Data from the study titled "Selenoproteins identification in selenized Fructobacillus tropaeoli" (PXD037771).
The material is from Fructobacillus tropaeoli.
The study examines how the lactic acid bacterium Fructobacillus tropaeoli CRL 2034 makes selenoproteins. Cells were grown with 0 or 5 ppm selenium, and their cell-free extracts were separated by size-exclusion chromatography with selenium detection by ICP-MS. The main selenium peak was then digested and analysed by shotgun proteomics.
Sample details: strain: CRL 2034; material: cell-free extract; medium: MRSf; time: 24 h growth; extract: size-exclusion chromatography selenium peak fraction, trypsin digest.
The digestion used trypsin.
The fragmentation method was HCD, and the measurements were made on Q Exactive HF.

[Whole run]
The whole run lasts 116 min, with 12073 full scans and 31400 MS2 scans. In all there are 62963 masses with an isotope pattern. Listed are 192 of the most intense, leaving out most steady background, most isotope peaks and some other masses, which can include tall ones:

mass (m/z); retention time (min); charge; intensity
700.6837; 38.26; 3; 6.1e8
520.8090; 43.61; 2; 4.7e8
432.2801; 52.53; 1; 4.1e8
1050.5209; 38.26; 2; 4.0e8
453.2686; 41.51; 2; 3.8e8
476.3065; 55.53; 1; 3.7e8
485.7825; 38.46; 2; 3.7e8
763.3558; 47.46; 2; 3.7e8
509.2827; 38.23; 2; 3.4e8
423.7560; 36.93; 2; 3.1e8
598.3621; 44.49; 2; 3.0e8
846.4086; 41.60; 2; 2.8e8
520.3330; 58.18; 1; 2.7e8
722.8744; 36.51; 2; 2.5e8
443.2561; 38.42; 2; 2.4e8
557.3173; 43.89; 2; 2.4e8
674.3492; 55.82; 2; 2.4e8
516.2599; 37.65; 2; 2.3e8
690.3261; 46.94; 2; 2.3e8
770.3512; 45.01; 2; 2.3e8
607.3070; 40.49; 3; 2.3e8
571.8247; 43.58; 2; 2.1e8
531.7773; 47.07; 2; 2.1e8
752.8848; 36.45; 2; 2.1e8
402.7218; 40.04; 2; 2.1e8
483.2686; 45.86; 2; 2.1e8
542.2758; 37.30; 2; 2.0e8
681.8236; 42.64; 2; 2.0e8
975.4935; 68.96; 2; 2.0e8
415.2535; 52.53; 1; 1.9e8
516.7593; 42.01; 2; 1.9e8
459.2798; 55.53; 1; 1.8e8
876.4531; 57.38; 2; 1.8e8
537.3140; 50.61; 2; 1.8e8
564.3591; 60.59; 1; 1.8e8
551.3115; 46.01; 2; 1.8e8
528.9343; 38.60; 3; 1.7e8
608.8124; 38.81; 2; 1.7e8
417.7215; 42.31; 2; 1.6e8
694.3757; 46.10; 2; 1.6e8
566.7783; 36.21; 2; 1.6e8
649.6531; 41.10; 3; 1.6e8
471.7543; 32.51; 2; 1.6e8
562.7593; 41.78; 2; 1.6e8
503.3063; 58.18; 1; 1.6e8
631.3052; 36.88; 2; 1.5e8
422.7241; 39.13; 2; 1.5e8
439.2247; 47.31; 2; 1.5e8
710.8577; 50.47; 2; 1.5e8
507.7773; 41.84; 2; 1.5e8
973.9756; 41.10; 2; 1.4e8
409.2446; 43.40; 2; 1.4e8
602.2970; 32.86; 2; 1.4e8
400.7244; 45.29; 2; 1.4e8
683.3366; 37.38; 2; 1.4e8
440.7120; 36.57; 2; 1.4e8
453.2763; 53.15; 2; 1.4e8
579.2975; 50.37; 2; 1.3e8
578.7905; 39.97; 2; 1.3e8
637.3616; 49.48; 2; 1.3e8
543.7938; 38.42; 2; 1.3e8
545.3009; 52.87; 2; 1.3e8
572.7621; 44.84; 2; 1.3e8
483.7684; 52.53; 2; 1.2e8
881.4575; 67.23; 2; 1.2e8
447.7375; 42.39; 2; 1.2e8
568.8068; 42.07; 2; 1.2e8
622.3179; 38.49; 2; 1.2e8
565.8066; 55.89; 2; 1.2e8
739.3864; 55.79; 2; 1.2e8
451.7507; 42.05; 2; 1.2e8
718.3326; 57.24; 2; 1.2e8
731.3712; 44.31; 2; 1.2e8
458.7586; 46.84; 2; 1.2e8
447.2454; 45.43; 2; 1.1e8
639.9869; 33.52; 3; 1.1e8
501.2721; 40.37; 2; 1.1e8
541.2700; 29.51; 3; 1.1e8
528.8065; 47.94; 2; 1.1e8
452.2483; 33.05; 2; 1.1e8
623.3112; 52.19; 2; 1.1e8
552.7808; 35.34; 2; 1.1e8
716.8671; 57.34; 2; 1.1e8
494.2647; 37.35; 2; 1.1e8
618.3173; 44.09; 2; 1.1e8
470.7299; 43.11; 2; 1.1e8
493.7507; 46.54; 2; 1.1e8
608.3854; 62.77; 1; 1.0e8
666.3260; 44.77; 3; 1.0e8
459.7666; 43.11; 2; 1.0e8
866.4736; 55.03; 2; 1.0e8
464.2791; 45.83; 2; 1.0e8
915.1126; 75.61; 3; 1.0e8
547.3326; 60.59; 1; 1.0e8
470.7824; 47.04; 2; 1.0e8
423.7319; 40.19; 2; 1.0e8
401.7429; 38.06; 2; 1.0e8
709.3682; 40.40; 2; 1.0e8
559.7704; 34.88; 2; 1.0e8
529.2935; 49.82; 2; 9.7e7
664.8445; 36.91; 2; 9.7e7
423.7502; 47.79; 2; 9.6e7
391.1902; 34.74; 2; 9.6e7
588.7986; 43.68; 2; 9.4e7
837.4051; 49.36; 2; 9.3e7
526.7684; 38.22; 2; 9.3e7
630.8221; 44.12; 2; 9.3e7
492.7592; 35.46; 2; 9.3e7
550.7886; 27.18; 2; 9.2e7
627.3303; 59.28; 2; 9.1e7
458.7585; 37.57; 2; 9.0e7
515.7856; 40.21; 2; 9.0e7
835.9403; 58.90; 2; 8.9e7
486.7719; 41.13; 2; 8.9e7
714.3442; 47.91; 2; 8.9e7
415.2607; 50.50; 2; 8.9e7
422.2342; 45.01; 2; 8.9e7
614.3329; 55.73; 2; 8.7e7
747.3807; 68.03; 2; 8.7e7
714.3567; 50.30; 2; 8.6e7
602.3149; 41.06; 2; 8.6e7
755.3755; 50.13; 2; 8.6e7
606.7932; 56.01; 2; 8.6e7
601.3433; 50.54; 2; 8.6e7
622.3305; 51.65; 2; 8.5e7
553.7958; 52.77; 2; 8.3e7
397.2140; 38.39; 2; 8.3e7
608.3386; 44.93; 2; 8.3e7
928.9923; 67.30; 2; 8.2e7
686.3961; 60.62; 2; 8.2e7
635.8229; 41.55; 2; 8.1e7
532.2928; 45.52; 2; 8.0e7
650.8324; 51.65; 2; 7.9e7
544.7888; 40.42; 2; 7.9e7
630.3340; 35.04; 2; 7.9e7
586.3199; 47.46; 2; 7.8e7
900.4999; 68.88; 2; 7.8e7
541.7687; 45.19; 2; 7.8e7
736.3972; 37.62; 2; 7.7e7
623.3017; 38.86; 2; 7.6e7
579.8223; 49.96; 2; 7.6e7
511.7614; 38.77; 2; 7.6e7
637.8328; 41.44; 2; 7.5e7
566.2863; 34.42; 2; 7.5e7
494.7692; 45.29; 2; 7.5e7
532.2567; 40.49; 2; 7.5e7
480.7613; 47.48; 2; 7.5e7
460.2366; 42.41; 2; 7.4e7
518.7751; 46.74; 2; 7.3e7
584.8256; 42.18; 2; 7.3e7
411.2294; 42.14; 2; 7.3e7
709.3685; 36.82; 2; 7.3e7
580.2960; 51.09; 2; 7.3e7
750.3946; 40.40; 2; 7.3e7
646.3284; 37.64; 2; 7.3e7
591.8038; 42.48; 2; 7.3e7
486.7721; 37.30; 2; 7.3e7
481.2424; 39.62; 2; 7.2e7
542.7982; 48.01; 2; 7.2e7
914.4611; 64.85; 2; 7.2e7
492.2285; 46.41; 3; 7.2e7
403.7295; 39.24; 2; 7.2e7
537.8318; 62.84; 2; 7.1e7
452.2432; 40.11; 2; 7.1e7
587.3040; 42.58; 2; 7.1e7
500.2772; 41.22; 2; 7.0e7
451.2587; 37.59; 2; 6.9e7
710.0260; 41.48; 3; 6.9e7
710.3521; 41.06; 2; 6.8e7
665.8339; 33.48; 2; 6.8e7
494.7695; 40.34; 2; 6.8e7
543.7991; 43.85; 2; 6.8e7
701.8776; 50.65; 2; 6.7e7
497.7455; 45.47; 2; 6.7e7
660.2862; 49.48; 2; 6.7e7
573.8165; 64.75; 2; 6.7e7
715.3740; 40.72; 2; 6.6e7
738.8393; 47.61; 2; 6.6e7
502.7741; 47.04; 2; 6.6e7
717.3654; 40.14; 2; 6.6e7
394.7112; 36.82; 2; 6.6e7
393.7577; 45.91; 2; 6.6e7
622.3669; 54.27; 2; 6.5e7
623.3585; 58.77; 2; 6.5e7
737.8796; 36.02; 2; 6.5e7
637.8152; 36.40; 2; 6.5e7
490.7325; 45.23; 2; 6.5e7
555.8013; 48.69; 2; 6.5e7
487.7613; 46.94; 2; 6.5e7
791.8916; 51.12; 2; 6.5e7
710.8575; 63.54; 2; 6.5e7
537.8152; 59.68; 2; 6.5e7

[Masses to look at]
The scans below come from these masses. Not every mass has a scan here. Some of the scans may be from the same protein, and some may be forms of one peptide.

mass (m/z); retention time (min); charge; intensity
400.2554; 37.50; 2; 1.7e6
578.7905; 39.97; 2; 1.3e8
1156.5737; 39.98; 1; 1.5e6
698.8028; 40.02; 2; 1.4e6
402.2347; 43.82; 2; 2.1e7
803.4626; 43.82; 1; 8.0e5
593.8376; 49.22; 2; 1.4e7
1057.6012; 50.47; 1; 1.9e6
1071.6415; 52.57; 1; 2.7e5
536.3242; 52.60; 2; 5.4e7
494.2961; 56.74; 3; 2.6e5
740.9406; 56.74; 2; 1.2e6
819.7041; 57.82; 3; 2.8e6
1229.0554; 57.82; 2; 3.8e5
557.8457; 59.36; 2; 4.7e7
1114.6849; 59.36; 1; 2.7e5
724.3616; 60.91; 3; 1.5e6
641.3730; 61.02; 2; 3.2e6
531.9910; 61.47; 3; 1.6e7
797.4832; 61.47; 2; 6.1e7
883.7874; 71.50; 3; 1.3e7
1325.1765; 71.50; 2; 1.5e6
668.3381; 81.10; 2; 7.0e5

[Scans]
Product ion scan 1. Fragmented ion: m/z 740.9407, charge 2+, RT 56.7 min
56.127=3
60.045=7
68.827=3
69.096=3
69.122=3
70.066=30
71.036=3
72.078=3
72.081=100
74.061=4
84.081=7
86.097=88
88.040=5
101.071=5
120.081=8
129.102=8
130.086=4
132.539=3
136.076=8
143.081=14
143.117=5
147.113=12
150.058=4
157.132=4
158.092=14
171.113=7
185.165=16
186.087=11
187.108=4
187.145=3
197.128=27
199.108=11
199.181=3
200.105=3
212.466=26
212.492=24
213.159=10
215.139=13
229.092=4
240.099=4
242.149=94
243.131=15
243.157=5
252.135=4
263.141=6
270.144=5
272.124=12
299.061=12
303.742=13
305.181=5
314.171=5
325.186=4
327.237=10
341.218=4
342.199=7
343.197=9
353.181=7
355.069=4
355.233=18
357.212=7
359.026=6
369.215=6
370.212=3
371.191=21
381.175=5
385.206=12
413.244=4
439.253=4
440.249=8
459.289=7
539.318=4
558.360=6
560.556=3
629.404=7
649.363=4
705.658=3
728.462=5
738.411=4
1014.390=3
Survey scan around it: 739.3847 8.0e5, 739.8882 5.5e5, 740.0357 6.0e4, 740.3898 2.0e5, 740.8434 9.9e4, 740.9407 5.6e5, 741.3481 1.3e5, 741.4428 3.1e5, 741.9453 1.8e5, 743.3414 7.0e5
Top candidate: AAVIEPTAVAVQAIK (very strong, 99%)
Source protein: Threonine dehydrogenase or Mannitol dehydrogenase (Mdh) (R53137_KAKDMLNK_00044, A0ABM9MLB9)
Interpreted peaks: P immonium = 70.066 | V immonium = 72.081 | T immonium = 74.061 | K-NH3 immonium = 84.081 | L/I immonium = 86.097 | Q immonium = 101.071 | y1-H2O = 129.102 | y1-NH3 = 130.086 | b2 = 143.081 | internal-AV-CO = 143.117 | y1 = 147.113 | internal-AV = 171.113 | internal-VI-CO = 185.165 | internal-PT = 199.108 | internal-QA = 200.105 | internal-VI = 213.159 | b3 = 242.149 | internal-PTA-H2O = 252.135 | internal-PTA = 270.144 | a4 = 327.237 | internal-AVAV = 341.218 | internal-VIE = 342.199 | internal-TAVA = 343.197 | b4 = 355.233 | internal-PTAV = 369.215 | internal-VIEP = 439.253 | internal-PTAVA = 440.249 | y4 = 459.289 | internal-PTAVAV = 539.318 | y5 = 558.360 | y7 = 728.462

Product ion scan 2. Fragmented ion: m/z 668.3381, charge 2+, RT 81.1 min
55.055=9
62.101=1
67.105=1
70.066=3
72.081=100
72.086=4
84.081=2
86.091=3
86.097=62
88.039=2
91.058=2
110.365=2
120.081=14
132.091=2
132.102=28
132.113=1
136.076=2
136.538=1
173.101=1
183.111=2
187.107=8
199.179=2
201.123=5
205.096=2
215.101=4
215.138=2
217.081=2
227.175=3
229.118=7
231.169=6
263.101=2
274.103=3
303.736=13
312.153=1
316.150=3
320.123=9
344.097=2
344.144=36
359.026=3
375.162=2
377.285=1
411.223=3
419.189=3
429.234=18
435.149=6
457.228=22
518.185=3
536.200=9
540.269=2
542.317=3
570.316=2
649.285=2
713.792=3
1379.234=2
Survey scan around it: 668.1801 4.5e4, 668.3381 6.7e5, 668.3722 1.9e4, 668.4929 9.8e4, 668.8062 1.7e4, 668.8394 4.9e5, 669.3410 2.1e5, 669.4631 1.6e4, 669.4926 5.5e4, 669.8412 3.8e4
Top candidate: LDDIITDGFDVL (very strong, 99%)
Source protein: Threonine dehydrogenase or Mannitol dehydrogenase (Mdh) (R53137_KAKDMLNK_00044, A0ABM9MLB9)
Interpreted peaks: V immonium = 72.081 | L/I immonium = 86.097 | D immonium = 88.039 | F immonium = 120.081 | y1 = 132.102 | internal-DV-CO = 187.107 | internal-II-CO = 199.179 | a2 = 201.123 | internal-GF = 205.096 | internal-DV = 215.101 | internal-IT = 215.138 | internal-TD = 217.081 | internal-II = 227.175 | b2 = 229.118 | y2 = 231.169 | internal-FD = 263.101 | internal-TDG = 274.103 | a3 = 316.150 | internal-DGF = 320.123 | b3 = 344.144 | internal-GFDV = 419.189 | a4 = 429.234 | internal-DGFD = 435.149 | b4 = 457.228 | a5 = 542.317 | b5 = 570.316

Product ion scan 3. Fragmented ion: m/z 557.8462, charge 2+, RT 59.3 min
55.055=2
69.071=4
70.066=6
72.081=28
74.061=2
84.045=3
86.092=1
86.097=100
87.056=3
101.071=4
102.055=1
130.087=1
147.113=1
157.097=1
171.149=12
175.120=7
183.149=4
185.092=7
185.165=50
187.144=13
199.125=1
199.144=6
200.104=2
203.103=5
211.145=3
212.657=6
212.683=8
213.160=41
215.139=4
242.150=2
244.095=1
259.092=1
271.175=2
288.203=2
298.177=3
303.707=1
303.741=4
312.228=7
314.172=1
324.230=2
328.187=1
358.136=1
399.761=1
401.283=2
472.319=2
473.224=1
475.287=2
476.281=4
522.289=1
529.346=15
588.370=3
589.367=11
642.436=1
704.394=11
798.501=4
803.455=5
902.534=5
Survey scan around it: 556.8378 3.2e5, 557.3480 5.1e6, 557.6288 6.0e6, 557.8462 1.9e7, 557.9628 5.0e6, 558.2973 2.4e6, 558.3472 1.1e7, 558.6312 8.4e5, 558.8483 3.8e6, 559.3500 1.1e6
Top candidate: IVVVDLSTIR (very strong, 99%)
Source protein: Threonine dehydrogenase or Mannitol dehydrogenase (Mdh) (R53137_KAKDMLNK_00044, A0ABM9MLB9)
Interpreted peaks: V immonium = 72.081 | T immonium = 74.061 | L/I immonium = 86.097 | internal-VV-CO = 171.149 | y1 = 175.120 | a2 = 185.165 | internal-TI-CO = 187.144 | internal-VV = 199.144 | b2 = 213.160 | internal-TI = 215.139 | y2-NH3 = 271.175 | y2 = 288.203 | b3 = 312.228 | internal-VVD = 314.172 | internal-VDL = 328.187 | y4 = 476.281 | y5 = 589.367 | y6 = 704.394 | y7 = 803.455 | y8 = 902.534

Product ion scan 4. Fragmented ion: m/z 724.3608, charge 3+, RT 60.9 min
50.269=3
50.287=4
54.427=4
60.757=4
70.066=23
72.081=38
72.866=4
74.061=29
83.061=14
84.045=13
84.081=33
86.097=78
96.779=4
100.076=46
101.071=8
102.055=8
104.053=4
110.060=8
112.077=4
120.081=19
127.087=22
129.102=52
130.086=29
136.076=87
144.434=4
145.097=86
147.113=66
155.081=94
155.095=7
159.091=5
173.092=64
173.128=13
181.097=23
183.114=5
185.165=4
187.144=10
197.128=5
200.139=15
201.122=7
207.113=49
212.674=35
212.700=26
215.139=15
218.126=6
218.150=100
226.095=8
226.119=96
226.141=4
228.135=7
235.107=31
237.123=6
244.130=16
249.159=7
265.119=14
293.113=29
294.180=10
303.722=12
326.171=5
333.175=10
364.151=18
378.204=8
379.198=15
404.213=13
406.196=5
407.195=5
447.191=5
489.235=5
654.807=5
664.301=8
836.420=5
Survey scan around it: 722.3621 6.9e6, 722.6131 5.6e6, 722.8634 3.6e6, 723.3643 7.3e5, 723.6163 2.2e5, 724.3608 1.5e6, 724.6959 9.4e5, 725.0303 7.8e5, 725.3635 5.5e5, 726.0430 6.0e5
Top candidate: ATAYELTYIIRPDMEADAK (strong, 90%)
Source protein: Small ribosomal subunit protein bS6 (rpsF, A0A3F3HGK6)
Interpreted peaks: P immonium = 70.066 | y1^2+ = 74.061 | E-H2O immonium = 84.045 | K-NH3 immonium = 84.081 | L/I immonium = 86.097 | E immonium = 102.055 | M immonium = 104.053 | y1-H2O = 129.102 | y1-NH3 = 130.086 | Y immonium = 136.076 | a2 = 145.097 | y1 = 147.113 | b2-H2O = 155.081 | b2 = 173.092 | internal-LT-CO = 187.144 | internal-LT-H2O = 197.128 | y2-H2O = 200.139 | y2-NH3 = 201.122 | internal-AY-CO = 207.113 | internal-LT = 215.139 | y2 = 218.150 | b3-H2O = 226.119 | internal-AY = 235.107 | internal-TY-CO = 237.123 | b3 = 244.130 | internal-TY = 265.119 | internal-YE = 293.113 | y3 = 333.175 | internal-AYE = 364.151 | internal-LTY = 378.204 | a4 = 379.198 | y4 = 404.213 | internal-YEL = 406.196 | b4 = 407.195 | y6 = 664.301

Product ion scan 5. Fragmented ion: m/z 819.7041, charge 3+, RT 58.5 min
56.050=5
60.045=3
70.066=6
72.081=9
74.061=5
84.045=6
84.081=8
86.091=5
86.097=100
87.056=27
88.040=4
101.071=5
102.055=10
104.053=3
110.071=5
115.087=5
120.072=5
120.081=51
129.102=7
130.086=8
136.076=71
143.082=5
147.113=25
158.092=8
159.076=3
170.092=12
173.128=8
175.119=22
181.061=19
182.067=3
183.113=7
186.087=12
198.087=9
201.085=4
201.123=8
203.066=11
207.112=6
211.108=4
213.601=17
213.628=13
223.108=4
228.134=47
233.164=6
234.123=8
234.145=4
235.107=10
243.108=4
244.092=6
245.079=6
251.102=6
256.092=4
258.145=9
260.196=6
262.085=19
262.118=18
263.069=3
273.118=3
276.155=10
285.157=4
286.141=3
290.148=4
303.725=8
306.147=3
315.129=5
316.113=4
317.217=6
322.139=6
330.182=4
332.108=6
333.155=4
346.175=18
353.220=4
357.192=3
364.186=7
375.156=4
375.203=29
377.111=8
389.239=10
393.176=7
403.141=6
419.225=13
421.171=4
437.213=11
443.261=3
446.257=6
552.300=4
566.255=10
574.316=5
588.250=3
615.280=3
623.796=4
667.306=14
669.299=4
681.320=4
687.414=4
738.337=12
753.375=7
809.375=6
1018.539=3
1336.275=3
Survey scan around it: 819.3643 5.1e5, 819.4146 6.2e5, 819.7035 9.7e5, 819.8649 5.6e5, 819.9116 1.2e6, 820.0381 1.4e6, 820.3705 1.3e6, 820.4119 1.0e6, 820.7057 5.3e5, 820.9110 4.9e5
Top candidate: EGTYHVINFNAASDEAATEFDR (strong, 90%)
Source protein: Small ribosomal subunit protein bS6 (rpsF, A0A3F3HGK6)
Interpreted peaks: S immonium = 60.045 | V immonium = 72.081 | T immonium = 74.061 | E-H2O immonium = 84.045 | L/I immonium = 86.097 | N immonium = 87.056 | D immonium = 88.040 | a1 = 102.055 | H immonium = 110.071 | F immonium = 120.081 | Y immonium = 136.076 | y1-NH3 = 158.092 | a2 = 159.076 | y1 = 175.119 | y2-NH3 = 273.118 | y2 = 290.148 | internal-DEA = 316.113 | internal-GTY = 322.139 | internal-SDE = 332.108 | internal-FNA = 333.155 | internal-INF = 375.203 | y3 = 437.213 | y4 = 566.255 | b5 = 588.250 | b11-NH3^2+ = 615.280 | b11^2+ = 623.796 | y5 = 667.306 | b6-H2O = 669.299 | y6 = 738.337 | y7 = 809.375

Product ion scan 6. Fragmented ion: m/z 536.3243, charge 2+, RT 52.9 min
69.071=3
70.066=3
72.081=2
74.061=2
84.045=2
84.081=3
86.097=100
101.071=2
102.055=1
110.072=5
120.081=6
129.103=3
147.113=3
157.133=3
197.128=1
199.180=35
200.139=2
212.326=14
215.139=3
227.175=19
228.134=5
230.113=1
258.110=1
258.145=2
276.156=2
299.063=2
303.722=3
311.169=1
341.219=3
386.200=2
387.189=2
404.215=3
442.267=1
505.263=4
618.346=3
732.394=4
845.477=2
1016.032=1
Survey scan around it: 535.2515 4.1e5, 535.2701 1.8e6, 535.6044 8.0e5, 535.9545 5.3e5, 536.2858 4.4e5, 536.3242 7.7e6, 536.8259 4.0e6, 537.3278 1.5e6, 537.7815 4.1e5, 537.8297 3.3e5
Top candidate: ILINLTQEK (very strong, 99%)
Source protein: Threonine dehydrogenase or Mannitol dehydrogenase (Mdh) (R53137_KAKDMLNK_00044, A0ABM9MLB9)
Interpreted peaks: T immonium = 74.061 | E-H2O immonium = 84.045 | K-NH3 immonium = 84.081 | L/I immonium = 86.097 | Q immonium = 101.071 | E immonium = 102.055 | y1-H2O = 129.103 | y1 = 147.113 | internal-LT-H2O = 197.128 | a2 = 199.180 | internal-IN-CO = 200.139 | internal-LT = 215.139 | b2 = 227.175 | internal-IN = 228.134 | internal-TQ = 230.113 | internal-QE = 258.110 | y2-H2O = 258.145 | y2 = 276.156 | internal-LIN = 341.219 | y3-H2O = 386.200 | y3-NH3 = 387.189 | y3 = 404.215 | internal-INLT = 442.267 | y4 = 505.263 | y5 = 618.346 | y6 = 732.394 | y7 = 845.477

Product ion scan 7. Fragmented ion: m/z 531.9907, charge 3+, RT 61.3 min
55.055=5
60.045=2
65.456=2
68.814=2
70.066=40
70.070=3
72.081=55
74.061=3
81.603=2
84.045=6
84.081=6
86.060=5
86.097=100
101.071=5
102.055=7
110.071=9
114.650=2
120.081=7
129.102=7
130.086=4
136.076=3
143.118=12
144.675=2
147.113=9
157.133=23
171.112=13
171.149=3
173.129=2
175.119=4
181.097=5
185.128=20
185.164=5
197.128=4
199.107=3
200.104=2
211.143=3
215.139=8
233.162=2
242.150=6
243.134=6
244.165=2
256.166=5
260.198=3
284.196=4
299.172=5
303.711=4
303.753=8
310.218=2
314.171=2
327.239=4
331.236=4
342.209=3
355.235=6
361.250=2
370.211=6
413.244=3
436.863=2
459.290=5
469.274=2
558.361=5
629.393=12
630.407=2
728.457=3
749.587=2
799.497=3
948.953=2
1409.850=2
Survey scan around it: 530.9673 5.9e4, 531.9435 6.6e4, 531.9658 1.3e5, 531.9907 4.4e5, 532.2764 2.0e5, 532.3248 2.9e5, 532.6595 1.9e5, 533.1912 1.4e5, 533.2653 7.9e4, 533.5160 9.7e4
Against scan 1, the neutral mass is about 113.08 Da heavier. Recurring here: that scan's y1, y4, y5 and y7. Moved by the same mass: that scan's b2 to 256.166 (b3 here), b3 to 355.235 (b4 here).
Top candidate: LAAVIEPTAVAVQAIK (very strong, 99%)
Source protein: Threonine dehydrogenase or Mannitol dehydrogenase (Mdh) (R53137_KAKDMLNK_00044, A0ABM9MLB9)
Interpreted peaks: P immonium = 70.066 | V immonium = 72.081 | y1^2+ = 74.061 | E-H2O immonium = 84.045 | K-NH3 immonium = 84.081 | L/I immonium = 86.097 | Q immonium = 101.071 | E immonium = 102.055 | y1-H2O = 129.102 | y1-NH3 = 130.086 | internal-AV-CO = 143.118 | y1 = 147.113 | a2 = 157.133 | internal-AV = 171.112 | internal-PT-H2O = 181.097 | b2 = 185.128 | internal-PT = 199.107 | internal-QA = 200.104 | internal-IE-CO = 215.139 | internal-AAV = 242.150 | internal-IE = 243.134 | b3 = 256.166 | y2 = 260.198 | internal-AVI = 284.196 | internal-AVQ = 299.172 | a4 = 327.239 | y3 = 331.236 | b4 = 355.235 | internal-AVQA = 370.211 | y4 = 459.290 | y5 = 558.361 | y6 = 629.393 | y7 = 728.457 | y8 = 799.497 | y14 = 1409.850

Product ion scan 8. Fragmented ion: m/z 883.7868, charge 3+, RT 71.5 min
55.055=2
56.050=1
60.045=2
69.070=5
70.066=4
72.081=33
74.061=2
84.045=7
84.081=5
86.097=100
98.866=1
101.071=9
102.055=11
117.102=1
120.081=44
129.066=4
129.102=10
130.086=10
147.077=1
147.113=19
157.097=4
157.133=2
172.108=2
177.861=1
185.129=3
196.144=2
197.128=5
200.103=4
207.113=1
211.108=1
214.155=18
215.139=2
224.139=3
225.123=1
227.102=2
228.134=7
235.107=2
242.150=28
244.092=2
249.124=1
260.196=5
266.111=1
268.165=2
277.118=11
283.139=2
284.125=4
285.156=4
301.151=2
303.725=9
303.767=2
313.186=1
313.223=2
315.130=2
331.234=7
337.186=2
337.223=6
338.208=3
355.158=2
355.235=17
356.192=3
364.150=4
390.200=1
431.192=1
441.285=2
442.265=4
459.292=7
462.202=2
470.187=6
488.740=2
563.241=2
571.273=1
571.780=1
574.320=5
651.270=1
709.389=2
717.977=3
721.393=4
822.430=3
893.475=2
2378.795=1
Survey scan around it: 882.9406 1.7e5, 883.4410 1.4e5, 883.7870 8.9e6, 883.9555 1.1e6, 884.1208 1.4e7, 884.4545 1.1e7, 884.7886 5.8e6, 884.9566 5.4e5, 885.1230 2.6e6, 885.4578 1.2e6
Top candidate: QILPEGADTSFEIAGVQATFN(+0.98)QAIK (strong, 90%)
Source protein: Threonine dehydrogenase or Mannitol dehydrogenase (Mdh) (R53137_KAKDMLNK_00044, A0ABM9MLB9)
Interpreted peaks: S immonium = 60.045 | P immonium = 70.066 | V immonium = 72.081 | y1^2+ = 74.061 | E-H2O immonium = 84.045 | K-NH3 immonium = 84.081 | L/I immonium = 86.097 | a1 = 101.071 | E immonium = 102.055 | F immonium = 120.081 | internal-GA = 129.066 | y1-H2O = 129.102 | y1-NH3 = 130.086 | y1 = 147.113 | internal-GV = 157.097 | internal-IA-CO = 157.133 | internal-QA-CO = 172.108 | internal-IA = 185.129 | internal-QA = 200.103 | internal-SF-CO = 207.113 | a2 = 214.155 | b2-H2O = 224.139 | b2-NH3 = 225.123 | internal-PE = 227.102 | internal-VQ = 228.134 | internal-SF = 235.107 | b2 = 242.150 | internal-N(+0.98)Q = 244.092 | internal-TF = 249.124 | y2 = 260.196 | internal-FE = 277.118 | internal-QAT-H2O = 283.139 | internal-PEG = 284.125 | internal-GVQ = 285.156 | internal-QAT = 301.151 | internal-QAI = 313.186 | y3-H2O = 313.223 | internal-N(+0.98)QA = 315.130 | y3 = 331.234 | b3-H2O = 337.223 | b3-NH3 = 338.208 | b3 = 355.235 | internal-AGVQ = 356.192 | internal-SFE = 364.150 | internal-FEI = 390.200 | y4-H2O = 441.285 | y4-NH3 = 442.265 | y4 = 459.292 | internal-PEGAD = 470.187 | y5 = 574.320 | b7 = 709.389 | y6 = 721.393 | y7 = 822.430 | y8 = 893.475

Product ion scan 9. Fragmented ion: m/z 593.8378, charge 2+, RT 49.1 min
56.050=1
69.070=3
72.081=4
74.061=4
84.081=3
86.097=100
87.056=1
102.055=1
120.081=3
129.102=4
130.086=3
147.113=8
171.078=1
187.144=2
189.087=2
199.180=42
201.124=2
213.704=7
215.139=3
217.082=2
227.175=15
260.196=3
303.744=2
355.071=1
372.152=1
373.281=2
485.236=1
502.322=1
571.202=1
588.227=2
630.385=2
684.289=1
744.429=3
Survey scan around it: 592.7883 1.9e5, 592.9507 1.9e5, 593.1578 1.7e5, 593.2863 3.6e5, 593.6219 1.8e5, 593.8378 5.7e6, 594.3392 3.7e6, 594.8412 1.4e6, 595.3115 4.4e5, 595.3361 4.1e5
Top candidate: ILTDNGAEIIK (very strong, 99%)
Source protein: Small ribosomal subunit protein bS6 (rpsF, A0A3F3HGK6)
Interpreted peaks: T immonium = 74.061 | K-NH3 immonium = 84.081 | L/I immonium = 86.097 | N immonium = 87.056 | E immonium = 102.055 | y1-H2O = 129.102 | y1-NH3 = 130.086 | y1 = 147.113 | internal-LT-CO = 187.144 | internal-TD-CO = 189.087 | a2 = 199.180 | internal-LT = 215.139 | internal-TD = 217.082 | b2 = 227.175 | y2 = 260.196 | internal-NGAE = 372.152 | y3 = 373.281 | y4 = 502.322 | y6 = 630.385 | y7 = 744.429

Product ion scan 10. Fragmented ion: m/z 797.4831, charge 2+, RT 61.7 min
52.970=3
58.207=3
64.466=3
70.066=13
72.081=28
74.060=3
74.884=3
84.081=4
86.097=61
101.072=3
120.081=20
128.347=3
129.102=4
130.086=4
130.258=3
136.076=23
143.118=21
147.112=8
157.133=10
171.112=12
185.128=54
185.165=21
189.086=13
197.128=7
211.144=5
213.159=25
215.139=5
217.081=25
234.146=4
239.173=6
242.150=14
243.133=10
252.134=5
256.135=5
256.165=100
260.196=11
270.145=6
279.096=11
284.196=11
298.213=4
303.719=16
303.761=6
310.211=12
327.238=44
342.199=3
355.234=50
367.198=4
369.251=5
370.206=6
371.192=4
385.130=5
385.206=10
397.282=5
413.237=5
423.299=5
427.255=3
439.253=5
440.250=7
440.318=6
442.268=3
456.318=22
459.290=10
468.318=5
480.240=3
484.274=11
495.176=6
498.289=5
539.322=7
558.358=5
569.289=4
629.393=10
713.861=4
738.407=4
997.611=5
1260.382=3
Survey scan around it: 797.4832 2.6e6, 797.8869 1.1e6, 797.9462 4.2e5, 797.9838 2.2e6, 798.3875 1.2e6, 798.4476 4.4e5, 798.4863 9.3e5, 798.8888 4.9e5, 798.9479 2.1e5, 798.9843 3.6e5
The same neutral mass as scan 7, at another charge and at about the same time. Recurring here: that scan's b2, b3, b4, y1, y2, y4, y5 and y6.
Top candidate: LAAVIEPTAVAVQAIK (very strong, 99%)
Source protein: Threonine dehydrogenase or Mannitol dehydrogenase (Mdh) (R53137_KAKDMLNK_00044, A0ABM9MLB9)
Interpreted peaks: P immonium = 70.066 | V immonium = 72.081 | T immonium = 74.060 | K-NH3 immonium = 84.081 | L/I immonium = 86.097 | Q immonium = 101.072 | y1-H2O = 129.102 | y1-NH3 = 130.086 | internal-AV-CO = 143.118 | y1 = 147.112 | a2 = 157.133 | internal-AV = 171.112 | b2 = 185.128 | internal-VI-CO = 185.165 | internal-VI = 213.159 | internal-IE-CO = 215.139 | internal-AAV = 242.150 | internal-IE = 243.133 | internal-PTA-H2O = 252.134 | b3 = 256.165 | y2 = 260.196 | internal-PTA = 270.145 | internal-AVI = 284.196 | a4 = 327.238 | internal-VIE = 342.199 | b4 = 355.234 | internal-AVQA = 370.206 | internal-AVIE = 413.237 | internal-VIEP = 439.253 | internal-PTAVA = 440.250 | y4-NH3 = 442.268 | y4 = 459.290 | b5 = 468.318 | y5 = 558.358 | y6 = 629.393 | y10 = 997.611

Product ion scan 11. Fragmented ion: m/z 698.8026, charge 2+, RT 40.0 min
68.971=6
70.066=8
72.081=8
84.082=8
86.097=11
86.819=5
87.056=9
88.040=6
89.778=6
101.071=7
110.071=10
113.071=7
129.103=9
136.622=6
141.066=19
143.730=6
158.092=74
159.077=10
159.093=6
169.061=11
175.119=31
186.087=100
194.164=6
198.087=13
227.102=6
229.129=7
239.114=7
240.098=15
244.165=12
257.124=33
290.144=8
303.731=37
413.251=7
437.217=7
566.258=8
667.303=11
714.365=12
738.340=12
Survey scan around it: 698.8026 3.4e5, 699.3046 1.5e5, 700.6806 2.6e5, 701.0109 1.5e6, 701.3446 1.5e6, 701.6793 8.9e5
Relative to scan 5, this peptide measures about 1060.50 Da lighter. Shared peaks include that scan's y1, y2, y3, y4, y5 and y6.
Top candidate: NAASDEAATEFDR (very strong, 99%)
Source protein: Small ribosomal subunit protein bS6 (rpsF, A0A3F3HGK6)
Interpreted peaks: a1 = 87.056 | D immonium = 88.040 | internal-AS-H2O = 141.066 | a2 = 158.092 | internal-AS = 159.077 | b2-NH3 = 169.061 | y1 = 175.119 | b2 = 186.087 | a3 = 229.129 | b3-H2O = 239.114 | b3-NH3 = 240.098 | b3 = 257.124 | y2 = 290.144 | y3 = 437.217 | y4 = 566.258 | y5 = 667.303 | y6 = 738.340

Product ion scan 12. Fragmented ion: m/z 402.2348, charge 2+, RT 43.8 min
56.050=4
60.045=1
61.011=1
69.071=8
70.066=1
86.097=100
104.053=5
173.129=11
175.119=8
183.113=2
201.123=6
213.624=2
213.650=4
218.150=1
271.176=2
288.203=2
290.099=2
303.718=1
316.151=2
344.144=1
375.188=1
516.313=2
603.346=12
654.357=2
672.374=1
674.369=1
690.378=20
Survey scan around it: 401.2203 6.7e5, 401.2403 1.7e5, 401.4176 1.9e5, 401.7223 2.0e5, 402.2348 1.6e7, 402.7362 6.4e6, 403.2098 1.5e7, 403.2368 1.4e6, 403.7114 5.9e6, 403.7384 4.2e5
Top candidate: ISSDILR (very strong, 98%)
Source protein: Small ribosomal subunit protein bS6 (rpsF, A0A3F3HGK6)
Interpreted peaks: S immonium = 60.045 | L/I immonium = 86.097 | a2 = 173.129 | y1 = 175.119 | b2-H2O = 183.113 | b2 = 201.123 | y2-NH3 = 271.176 | y2 = 288.203 | internal-SSD = 290.099 | internal-SDI = 316.151 | y4 = 516.313 | y5 = 603.346 | y6-H2O = 672.374 | y6 = 690.378

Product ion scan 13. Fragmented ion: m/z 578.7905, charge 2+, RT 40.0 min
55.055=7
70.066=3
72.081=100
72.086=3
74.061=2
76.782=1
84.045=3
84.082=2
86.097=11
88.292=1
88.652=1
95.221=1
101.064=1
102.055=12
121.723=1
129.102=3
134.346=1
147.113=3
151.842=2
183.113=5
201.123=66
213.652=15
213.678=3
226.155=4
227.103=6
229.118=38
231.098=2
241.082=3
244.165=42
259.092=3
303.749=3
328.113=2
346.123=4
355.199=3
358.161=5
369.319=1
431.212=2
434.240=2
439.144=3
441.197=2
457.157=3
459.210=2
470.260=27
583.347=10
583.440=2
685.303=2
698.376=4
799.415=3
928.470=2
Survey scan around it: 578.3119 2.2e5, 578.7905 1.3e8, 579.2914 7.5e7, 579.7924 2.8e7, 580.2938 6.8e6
Top candidate: VEETDLPEPK (very strong, 99%)
Source protein: Threonine dehydrogenase or Mannitol dehydrogenase (Mdh) (R53137_KAKDMLNK_00044, A0ABM9MLB9)
Interpreted peaks: P immonium = 70.066 | V immonium = 72.081 | T immonium = 74.061 | E-H2O immonium = 84.045 | K-NH3 immonium = 84.082 | L/I immonium = 86.097 | E immonium = 102.055 | y1-H2O = 129.102 | y1 = 147.113 | a2 = 201.123 | y2-H2O = 226.155 | internal-PE = 227.103 | b2 = 229.118 | internal-ET = 231.098 | internal-EE-H2O = 241.082 | y2 = 244.165 | internal-EE = 259.092 | internal-ETD-H2O = 328.113 | internal-ETD = 346.123 | y3-H2O = 355.199 | b3 = 358.161 | a4 = 431.212 | b4-H2O = 441.197 | b4 = 459.210 | y4 = 470.260 | y5 = 583.347 | y6 = 698.376 | y7 = 799.415 | y8 = 928.470

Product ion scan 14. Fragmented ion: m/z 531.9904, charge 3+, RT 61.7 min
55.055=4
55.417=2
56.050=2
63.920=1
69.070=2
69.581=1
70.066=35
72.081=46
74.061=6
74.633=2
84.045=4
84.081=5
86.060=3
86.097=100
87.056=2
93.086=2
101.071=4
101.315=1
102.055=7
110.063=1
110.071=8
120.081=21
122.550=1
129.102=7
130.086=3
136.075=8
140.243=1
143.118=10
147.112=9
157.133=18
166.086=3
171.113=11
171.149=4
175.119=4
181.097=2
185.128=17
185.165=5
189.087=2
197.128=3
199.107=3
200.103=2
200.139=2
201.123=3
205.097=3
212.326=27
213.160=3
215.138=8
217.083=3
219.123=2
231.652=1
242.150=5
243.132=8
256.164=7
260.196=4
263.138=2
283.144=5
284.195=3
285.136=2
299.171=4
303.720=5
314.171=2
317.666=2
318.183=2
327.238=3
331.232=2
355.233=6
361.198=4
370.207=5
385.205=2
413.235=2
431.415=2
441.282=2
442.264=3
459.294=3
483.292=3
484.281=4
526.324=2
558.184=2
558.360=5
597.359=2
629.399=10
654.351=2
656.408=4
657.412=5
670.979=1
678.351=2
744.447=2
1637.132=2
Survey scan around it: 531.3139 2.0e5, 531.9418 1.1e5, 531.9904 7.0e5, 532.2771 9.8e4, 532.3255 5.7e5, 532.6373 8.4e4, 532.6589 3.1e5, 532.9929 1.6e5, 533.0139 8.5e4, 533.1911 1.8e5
The same precursor as scan 7 and at about the same time. Shared peaks include scan 7's b4, y1, y1^2+, y2, y3, y4, y5 and y6.
Top candidate: LAAVIEPTAVAVQAIK (very strong, 99%)
Source protein: Threonine dehydrogenase or Mannitol dehydrogenase (Mdh) (R53137_KAKDMLNK_00044, A0ABM9MLB9)
Interpreted peaks: P immonium = 70.066 | V immonium = 72.081 | y1^2+ = 74.061 | E-H2O immonium = 84.045 | K-NH3 immonium = 84.081 | L/I immonium = 86.097 | Q immonium = 101.071 | E immonium = 102.055 | y1-H2O = 129.102 | y1-NH3 = 130.086 | internal-AV-CO = 143.118 | y1 = 147.112 | a2 = 157.133 | internal-AV = 171.113 | internal-PT-H2O = 181.097 | b2 = 185.128 | internal-VI-CO = 185.165 | internal-PT = 199.107 | internal-QA = 200.103 | internal-VI = 213.160 | internal-IE-CO = 215.138 | internal-AAV = 242.150 | internal-IE = 243.132 | b3 = 256.164 | y2 = 260.196 | internal-AVI = 284.195 | internal-AVQ = 299.171 | a4 = 327.238 | y3 = 331.232 | b4 = 355.233 | internal-AVQA = 370.207 | y4-H2O = 441.282 | y4-NH3 = 442.264 | y4 = 459.294 | y5 = 558.360 | b6 = 597.359 | y6 = 629.399

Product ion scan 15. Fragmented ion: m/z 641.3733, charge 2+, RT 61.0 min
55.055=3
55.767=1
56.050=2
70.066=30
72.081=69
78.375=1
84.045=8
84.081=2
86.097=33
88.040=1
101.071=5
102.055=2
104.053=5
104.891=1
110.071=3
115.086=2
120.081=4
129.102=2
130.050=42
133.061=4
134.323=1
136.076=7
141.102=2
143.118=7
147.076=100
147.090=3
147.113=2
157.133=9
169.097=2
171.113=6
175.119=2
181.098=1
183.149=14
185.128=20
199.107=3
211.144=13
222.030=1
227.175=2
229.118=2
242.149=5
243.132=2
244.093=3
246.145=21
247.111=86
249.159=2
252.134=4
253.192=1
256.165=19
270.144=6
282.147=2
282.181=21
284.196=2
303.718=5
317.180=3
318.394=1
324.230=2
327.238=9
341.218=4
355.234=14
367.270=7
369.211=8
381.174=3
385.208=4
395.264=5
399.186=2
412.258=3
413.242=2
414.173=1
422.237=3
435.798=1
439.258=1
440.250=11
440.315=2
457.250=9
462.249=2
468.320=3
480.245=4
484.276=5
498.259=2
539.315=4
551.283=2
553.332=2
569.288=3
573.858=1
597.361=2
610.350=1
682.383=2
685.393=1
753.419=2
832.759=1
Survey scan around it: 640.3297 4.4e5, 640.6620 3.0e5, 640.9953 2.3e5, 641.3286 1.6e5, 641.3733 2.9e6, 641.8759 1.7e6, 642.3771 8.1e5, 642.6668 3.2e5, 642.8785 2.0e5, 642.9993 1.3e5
Against scan 14, this peptide measures about 312.22 Da lighter. The peaks in common include scan 14's b2, b3, b4 and b6. Moved by the same mass: that scan's y4 to 147.076 (y1 here), y5 to 246.145 (y2 here), y6 to 317.180 (y3 here).
Top candidate: LAAVIEPTAVAVQ (very strong, 99%)
Source protein: Threonine dehydrogenase or Mannitol dehydrogenase (Mdh) (R53137_KAKDMLNK_00044, A0ABM9MLB9)
Interpreted peaks: P immonium = 70.066 | V immonium = 72.081 | E-H2O immonium = 84.045 | L/I immonium = 86.097 | Q immonium = 101.071 | E immonium = 102.055 | y1-NH3 = 130.050 | internal-AV-CO = 143.118 | y1 = 147.076 | a2 = 157.133 | internal-AV = 171.113 | internal-PT-H2O = 181.098 | b2 = 185.128 | internal-PT = 199.107 | y2-NH3 = 229.118 | internal-AAV = 242.149 | internal-IE = 243.132 | y2 = 246.145 | internal-PTA-H2O = 252.134 | b3 = 256.165 | internal-PTA = 270.144 | internal-AVI = 284.196 | y3 = 317.180 | a4 = 327.238 | internal-AVAV = 341.218 | b4 = 355.234 | internal-PTAV = 369.211 | internal-EPTA = 399.186 | internal-AVIE = 413.242 | internal-VIEP = 439.258 | internal-PTAVA = 440.250 | b5 = 468.320 | internal-PTAVAV = 539.315 | b6 = 597.361 | y7 = 685.393

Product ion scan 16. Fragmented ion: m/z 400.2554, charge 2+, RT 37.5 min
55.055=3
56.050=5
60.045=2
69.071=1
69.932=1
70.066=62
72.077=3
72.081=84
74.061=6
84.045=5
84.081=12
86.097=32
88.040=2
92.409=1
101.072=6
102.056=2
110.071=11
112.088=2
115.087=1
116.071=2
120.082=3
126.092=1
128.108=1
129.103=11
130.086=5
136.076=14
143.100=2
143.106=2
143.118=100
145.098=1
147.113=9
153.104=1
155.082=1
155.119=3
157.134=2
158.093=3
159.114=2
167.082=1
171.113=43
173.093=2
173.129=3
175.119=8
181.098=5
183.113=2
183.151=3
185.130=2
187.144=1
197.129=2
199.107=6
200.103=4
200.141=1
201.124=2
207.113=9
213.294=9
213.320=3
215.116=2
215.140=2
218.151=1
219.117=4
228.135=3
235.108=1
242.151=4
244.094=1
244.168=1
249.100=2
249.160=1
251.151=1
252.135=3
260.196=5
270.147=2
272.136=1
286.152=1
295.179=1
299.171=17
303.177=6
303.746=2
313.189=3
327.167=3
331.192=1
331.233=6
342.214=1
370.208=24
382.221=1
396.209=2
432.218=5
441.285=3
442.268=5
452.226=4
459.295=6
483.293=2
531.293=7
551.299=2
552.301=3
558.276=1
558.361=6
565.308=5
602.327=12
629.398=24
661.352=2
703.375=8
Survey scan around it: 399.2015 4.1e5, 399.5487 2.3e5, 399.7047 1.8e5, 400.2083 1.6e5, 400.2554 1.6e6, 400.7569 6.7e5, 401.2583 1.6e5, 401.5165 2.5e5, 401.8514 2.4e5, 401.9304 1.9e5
Relative to scan 1, the neutral mass is about 681.37 Da lighter. The peaks in common include that scan's y1, y4 and y5.
Top candidate: AVAVQAIK (very strong, 99%)
Source protein: Threonine dehydrogenase or Mannitol dehydrogenase (Mdh) (R53137_KAKDMLNK_00044, A0ABM9MLB9)
Interpreted peaks: V immonium = 72.081 | Q-NH3 immonium = 84.045 | K-NH3 immonium = 84.081 | L/I immonium = 86.097 | Q immonium = 101.072 | y1-H2O = 129.103 | y1-NH3 = 130.086 | a2 = 143.118 | y1 = 147.113 | b2-H2O = 153.104 | internal-AI-CO = 157.134 | b2 = 171.113 | internal-AI = 185.130 | internal-QA = 200.103 | internal-VQ-CO = 200.141 | internal-VQ = 228.135 | b3 = 242.151 | y2 = 260.196 | internal-AVQ = 299.171 | internal-QAI = 313.189 | y3 = 331.233 | internal-AVQA = 370.208 | y4-H2O = 441.285 | y4-NH3 = 442.268 | y4 = 459.295 | y5 = 558.361 | y6 = 629.398

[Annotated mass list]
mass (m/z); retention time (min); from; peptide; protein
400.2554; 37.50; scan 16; AVAVQAIK; Threonine dehydrogenase or Mannitol dehydrogenase (Mdh) (A0ABM9MLB9)
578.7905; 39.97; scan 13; VEETDLPEPK; Threonine dehydrogenase or Mannitol dehydrogenase (Mdh) (A0ABM9MLB9)
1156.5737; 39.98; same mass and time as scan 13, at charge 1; VEETDLPEPK; Threonine dehydrogenase or Mannitol dehydrogenase (Mdh) (A0ABM9MLB9)
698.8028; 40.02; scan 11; NAASDEAATEFDR; rpsF
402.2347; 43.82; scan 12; ISSDILR; rpsF
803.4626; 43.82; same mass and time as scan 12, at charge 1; ISSDILR; rpsF
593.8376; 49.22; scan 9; ILTDNGAEIIK; rpsF
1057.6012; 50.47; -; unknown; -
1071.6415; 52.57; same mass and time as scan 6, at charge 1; ILINLTQEK; Threonine dehydrogenase or Mannitol dehydrogenase (Mdh) (A0ABM9MLB9)
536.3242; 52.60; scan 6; ILINLTQEK; Threonine dehydrogenase or Mannitol dehydrogenase (Mdh) (A0ABM9MLB9)
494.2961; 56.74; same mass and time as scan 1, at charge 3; AAVIEPTAVAVQAIK; Threonine dehydrogenase or Mannitol dehydrogenase (Mdh) (A0ABM9MLB9)
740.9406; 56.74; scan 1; AAVIEPTAVAVQAIK; Threonine dehydrogenase or Mannitol dehydrogenase (Mdh) (A0ABM9MLB9)
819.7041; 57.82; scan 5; EGTYHVINFNAASDEAATEFDR; rpsF
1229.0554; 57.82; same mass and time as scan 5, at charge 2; EGTYHVINFNAASDEAATEFDR; rpsF
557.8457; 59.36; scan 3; IVVVDLSTIR; Threonine dehydrogenase or Mannitol dehydrogenase (Mdh) (A0ABM9MLB9)
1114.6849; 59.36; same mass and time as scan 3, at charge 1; IVVVDLSTIR; Threonine dehydrogenase or Mannitol dehydrogenase (Mdh) (A0ABM9MLB9)
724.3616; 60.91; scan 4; ATAYELTYIIRPDMEADAK; rpsF
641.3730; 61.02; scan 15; LAAVIEPTAVAVQ; Threonine dehydrogenase or Mannitol dehydrogenase (Mdh) (A0ABM9MLB9)
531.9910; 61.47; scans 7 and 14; LAAVIEPTAVAVQAIK; Threonine dehydrogenase or Mannitol dehydrogenase (Mdh) (A0ABM9MLB9)
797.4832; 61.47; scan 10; LAAVIEPTAVAVQAIK; Threonine dehydrogenase or Mannitol dehydrogenase (Mdh) (A0ABM9MLB9)
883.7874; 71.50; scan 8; QILPEGADTSFEIAGVQATFN(+0.98)QAIK; Threonine dehydrogenase or Mannitol dehydrogenase (Mdh) (A0ABM9MLB9)
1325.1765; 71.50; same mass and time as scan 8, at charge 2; QILPEGADTSFEIAGVQATFN(+0.98)QAIK; Threonine dehydrogenase or Mannitol dehydrogenase (Mdh) (A0ABM9MLB9)
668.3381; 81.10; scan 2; LDDIITDGFDVL; Threonine dehydrogenase or Mannitol dehydrogenase (Mdh) (A0ABM9MLB9)

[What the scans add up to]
- Scans 1, 2, 3, 6, 7, 8, 10, 13, 14, 15 and 16: 9 peptides of Threonine dehydrogenase or Mannitol dehydrogenase (Mdh) (R53137_KAKDMLNK_00044, A0ABM9MLB9). These scans cover residues 14-23, 146-161, 195-204, 231-255, 322-333 and 342-350 of its 350 residues.
- Scans 4, 5, 9, 11 and 12: 5 peptides of Small ribosomal subunit protein bS6 (rpsF, A0A3F3HGK6). These scans cover residues 2-20, 30-40, 58-79 and 83-89 of its 98 residues.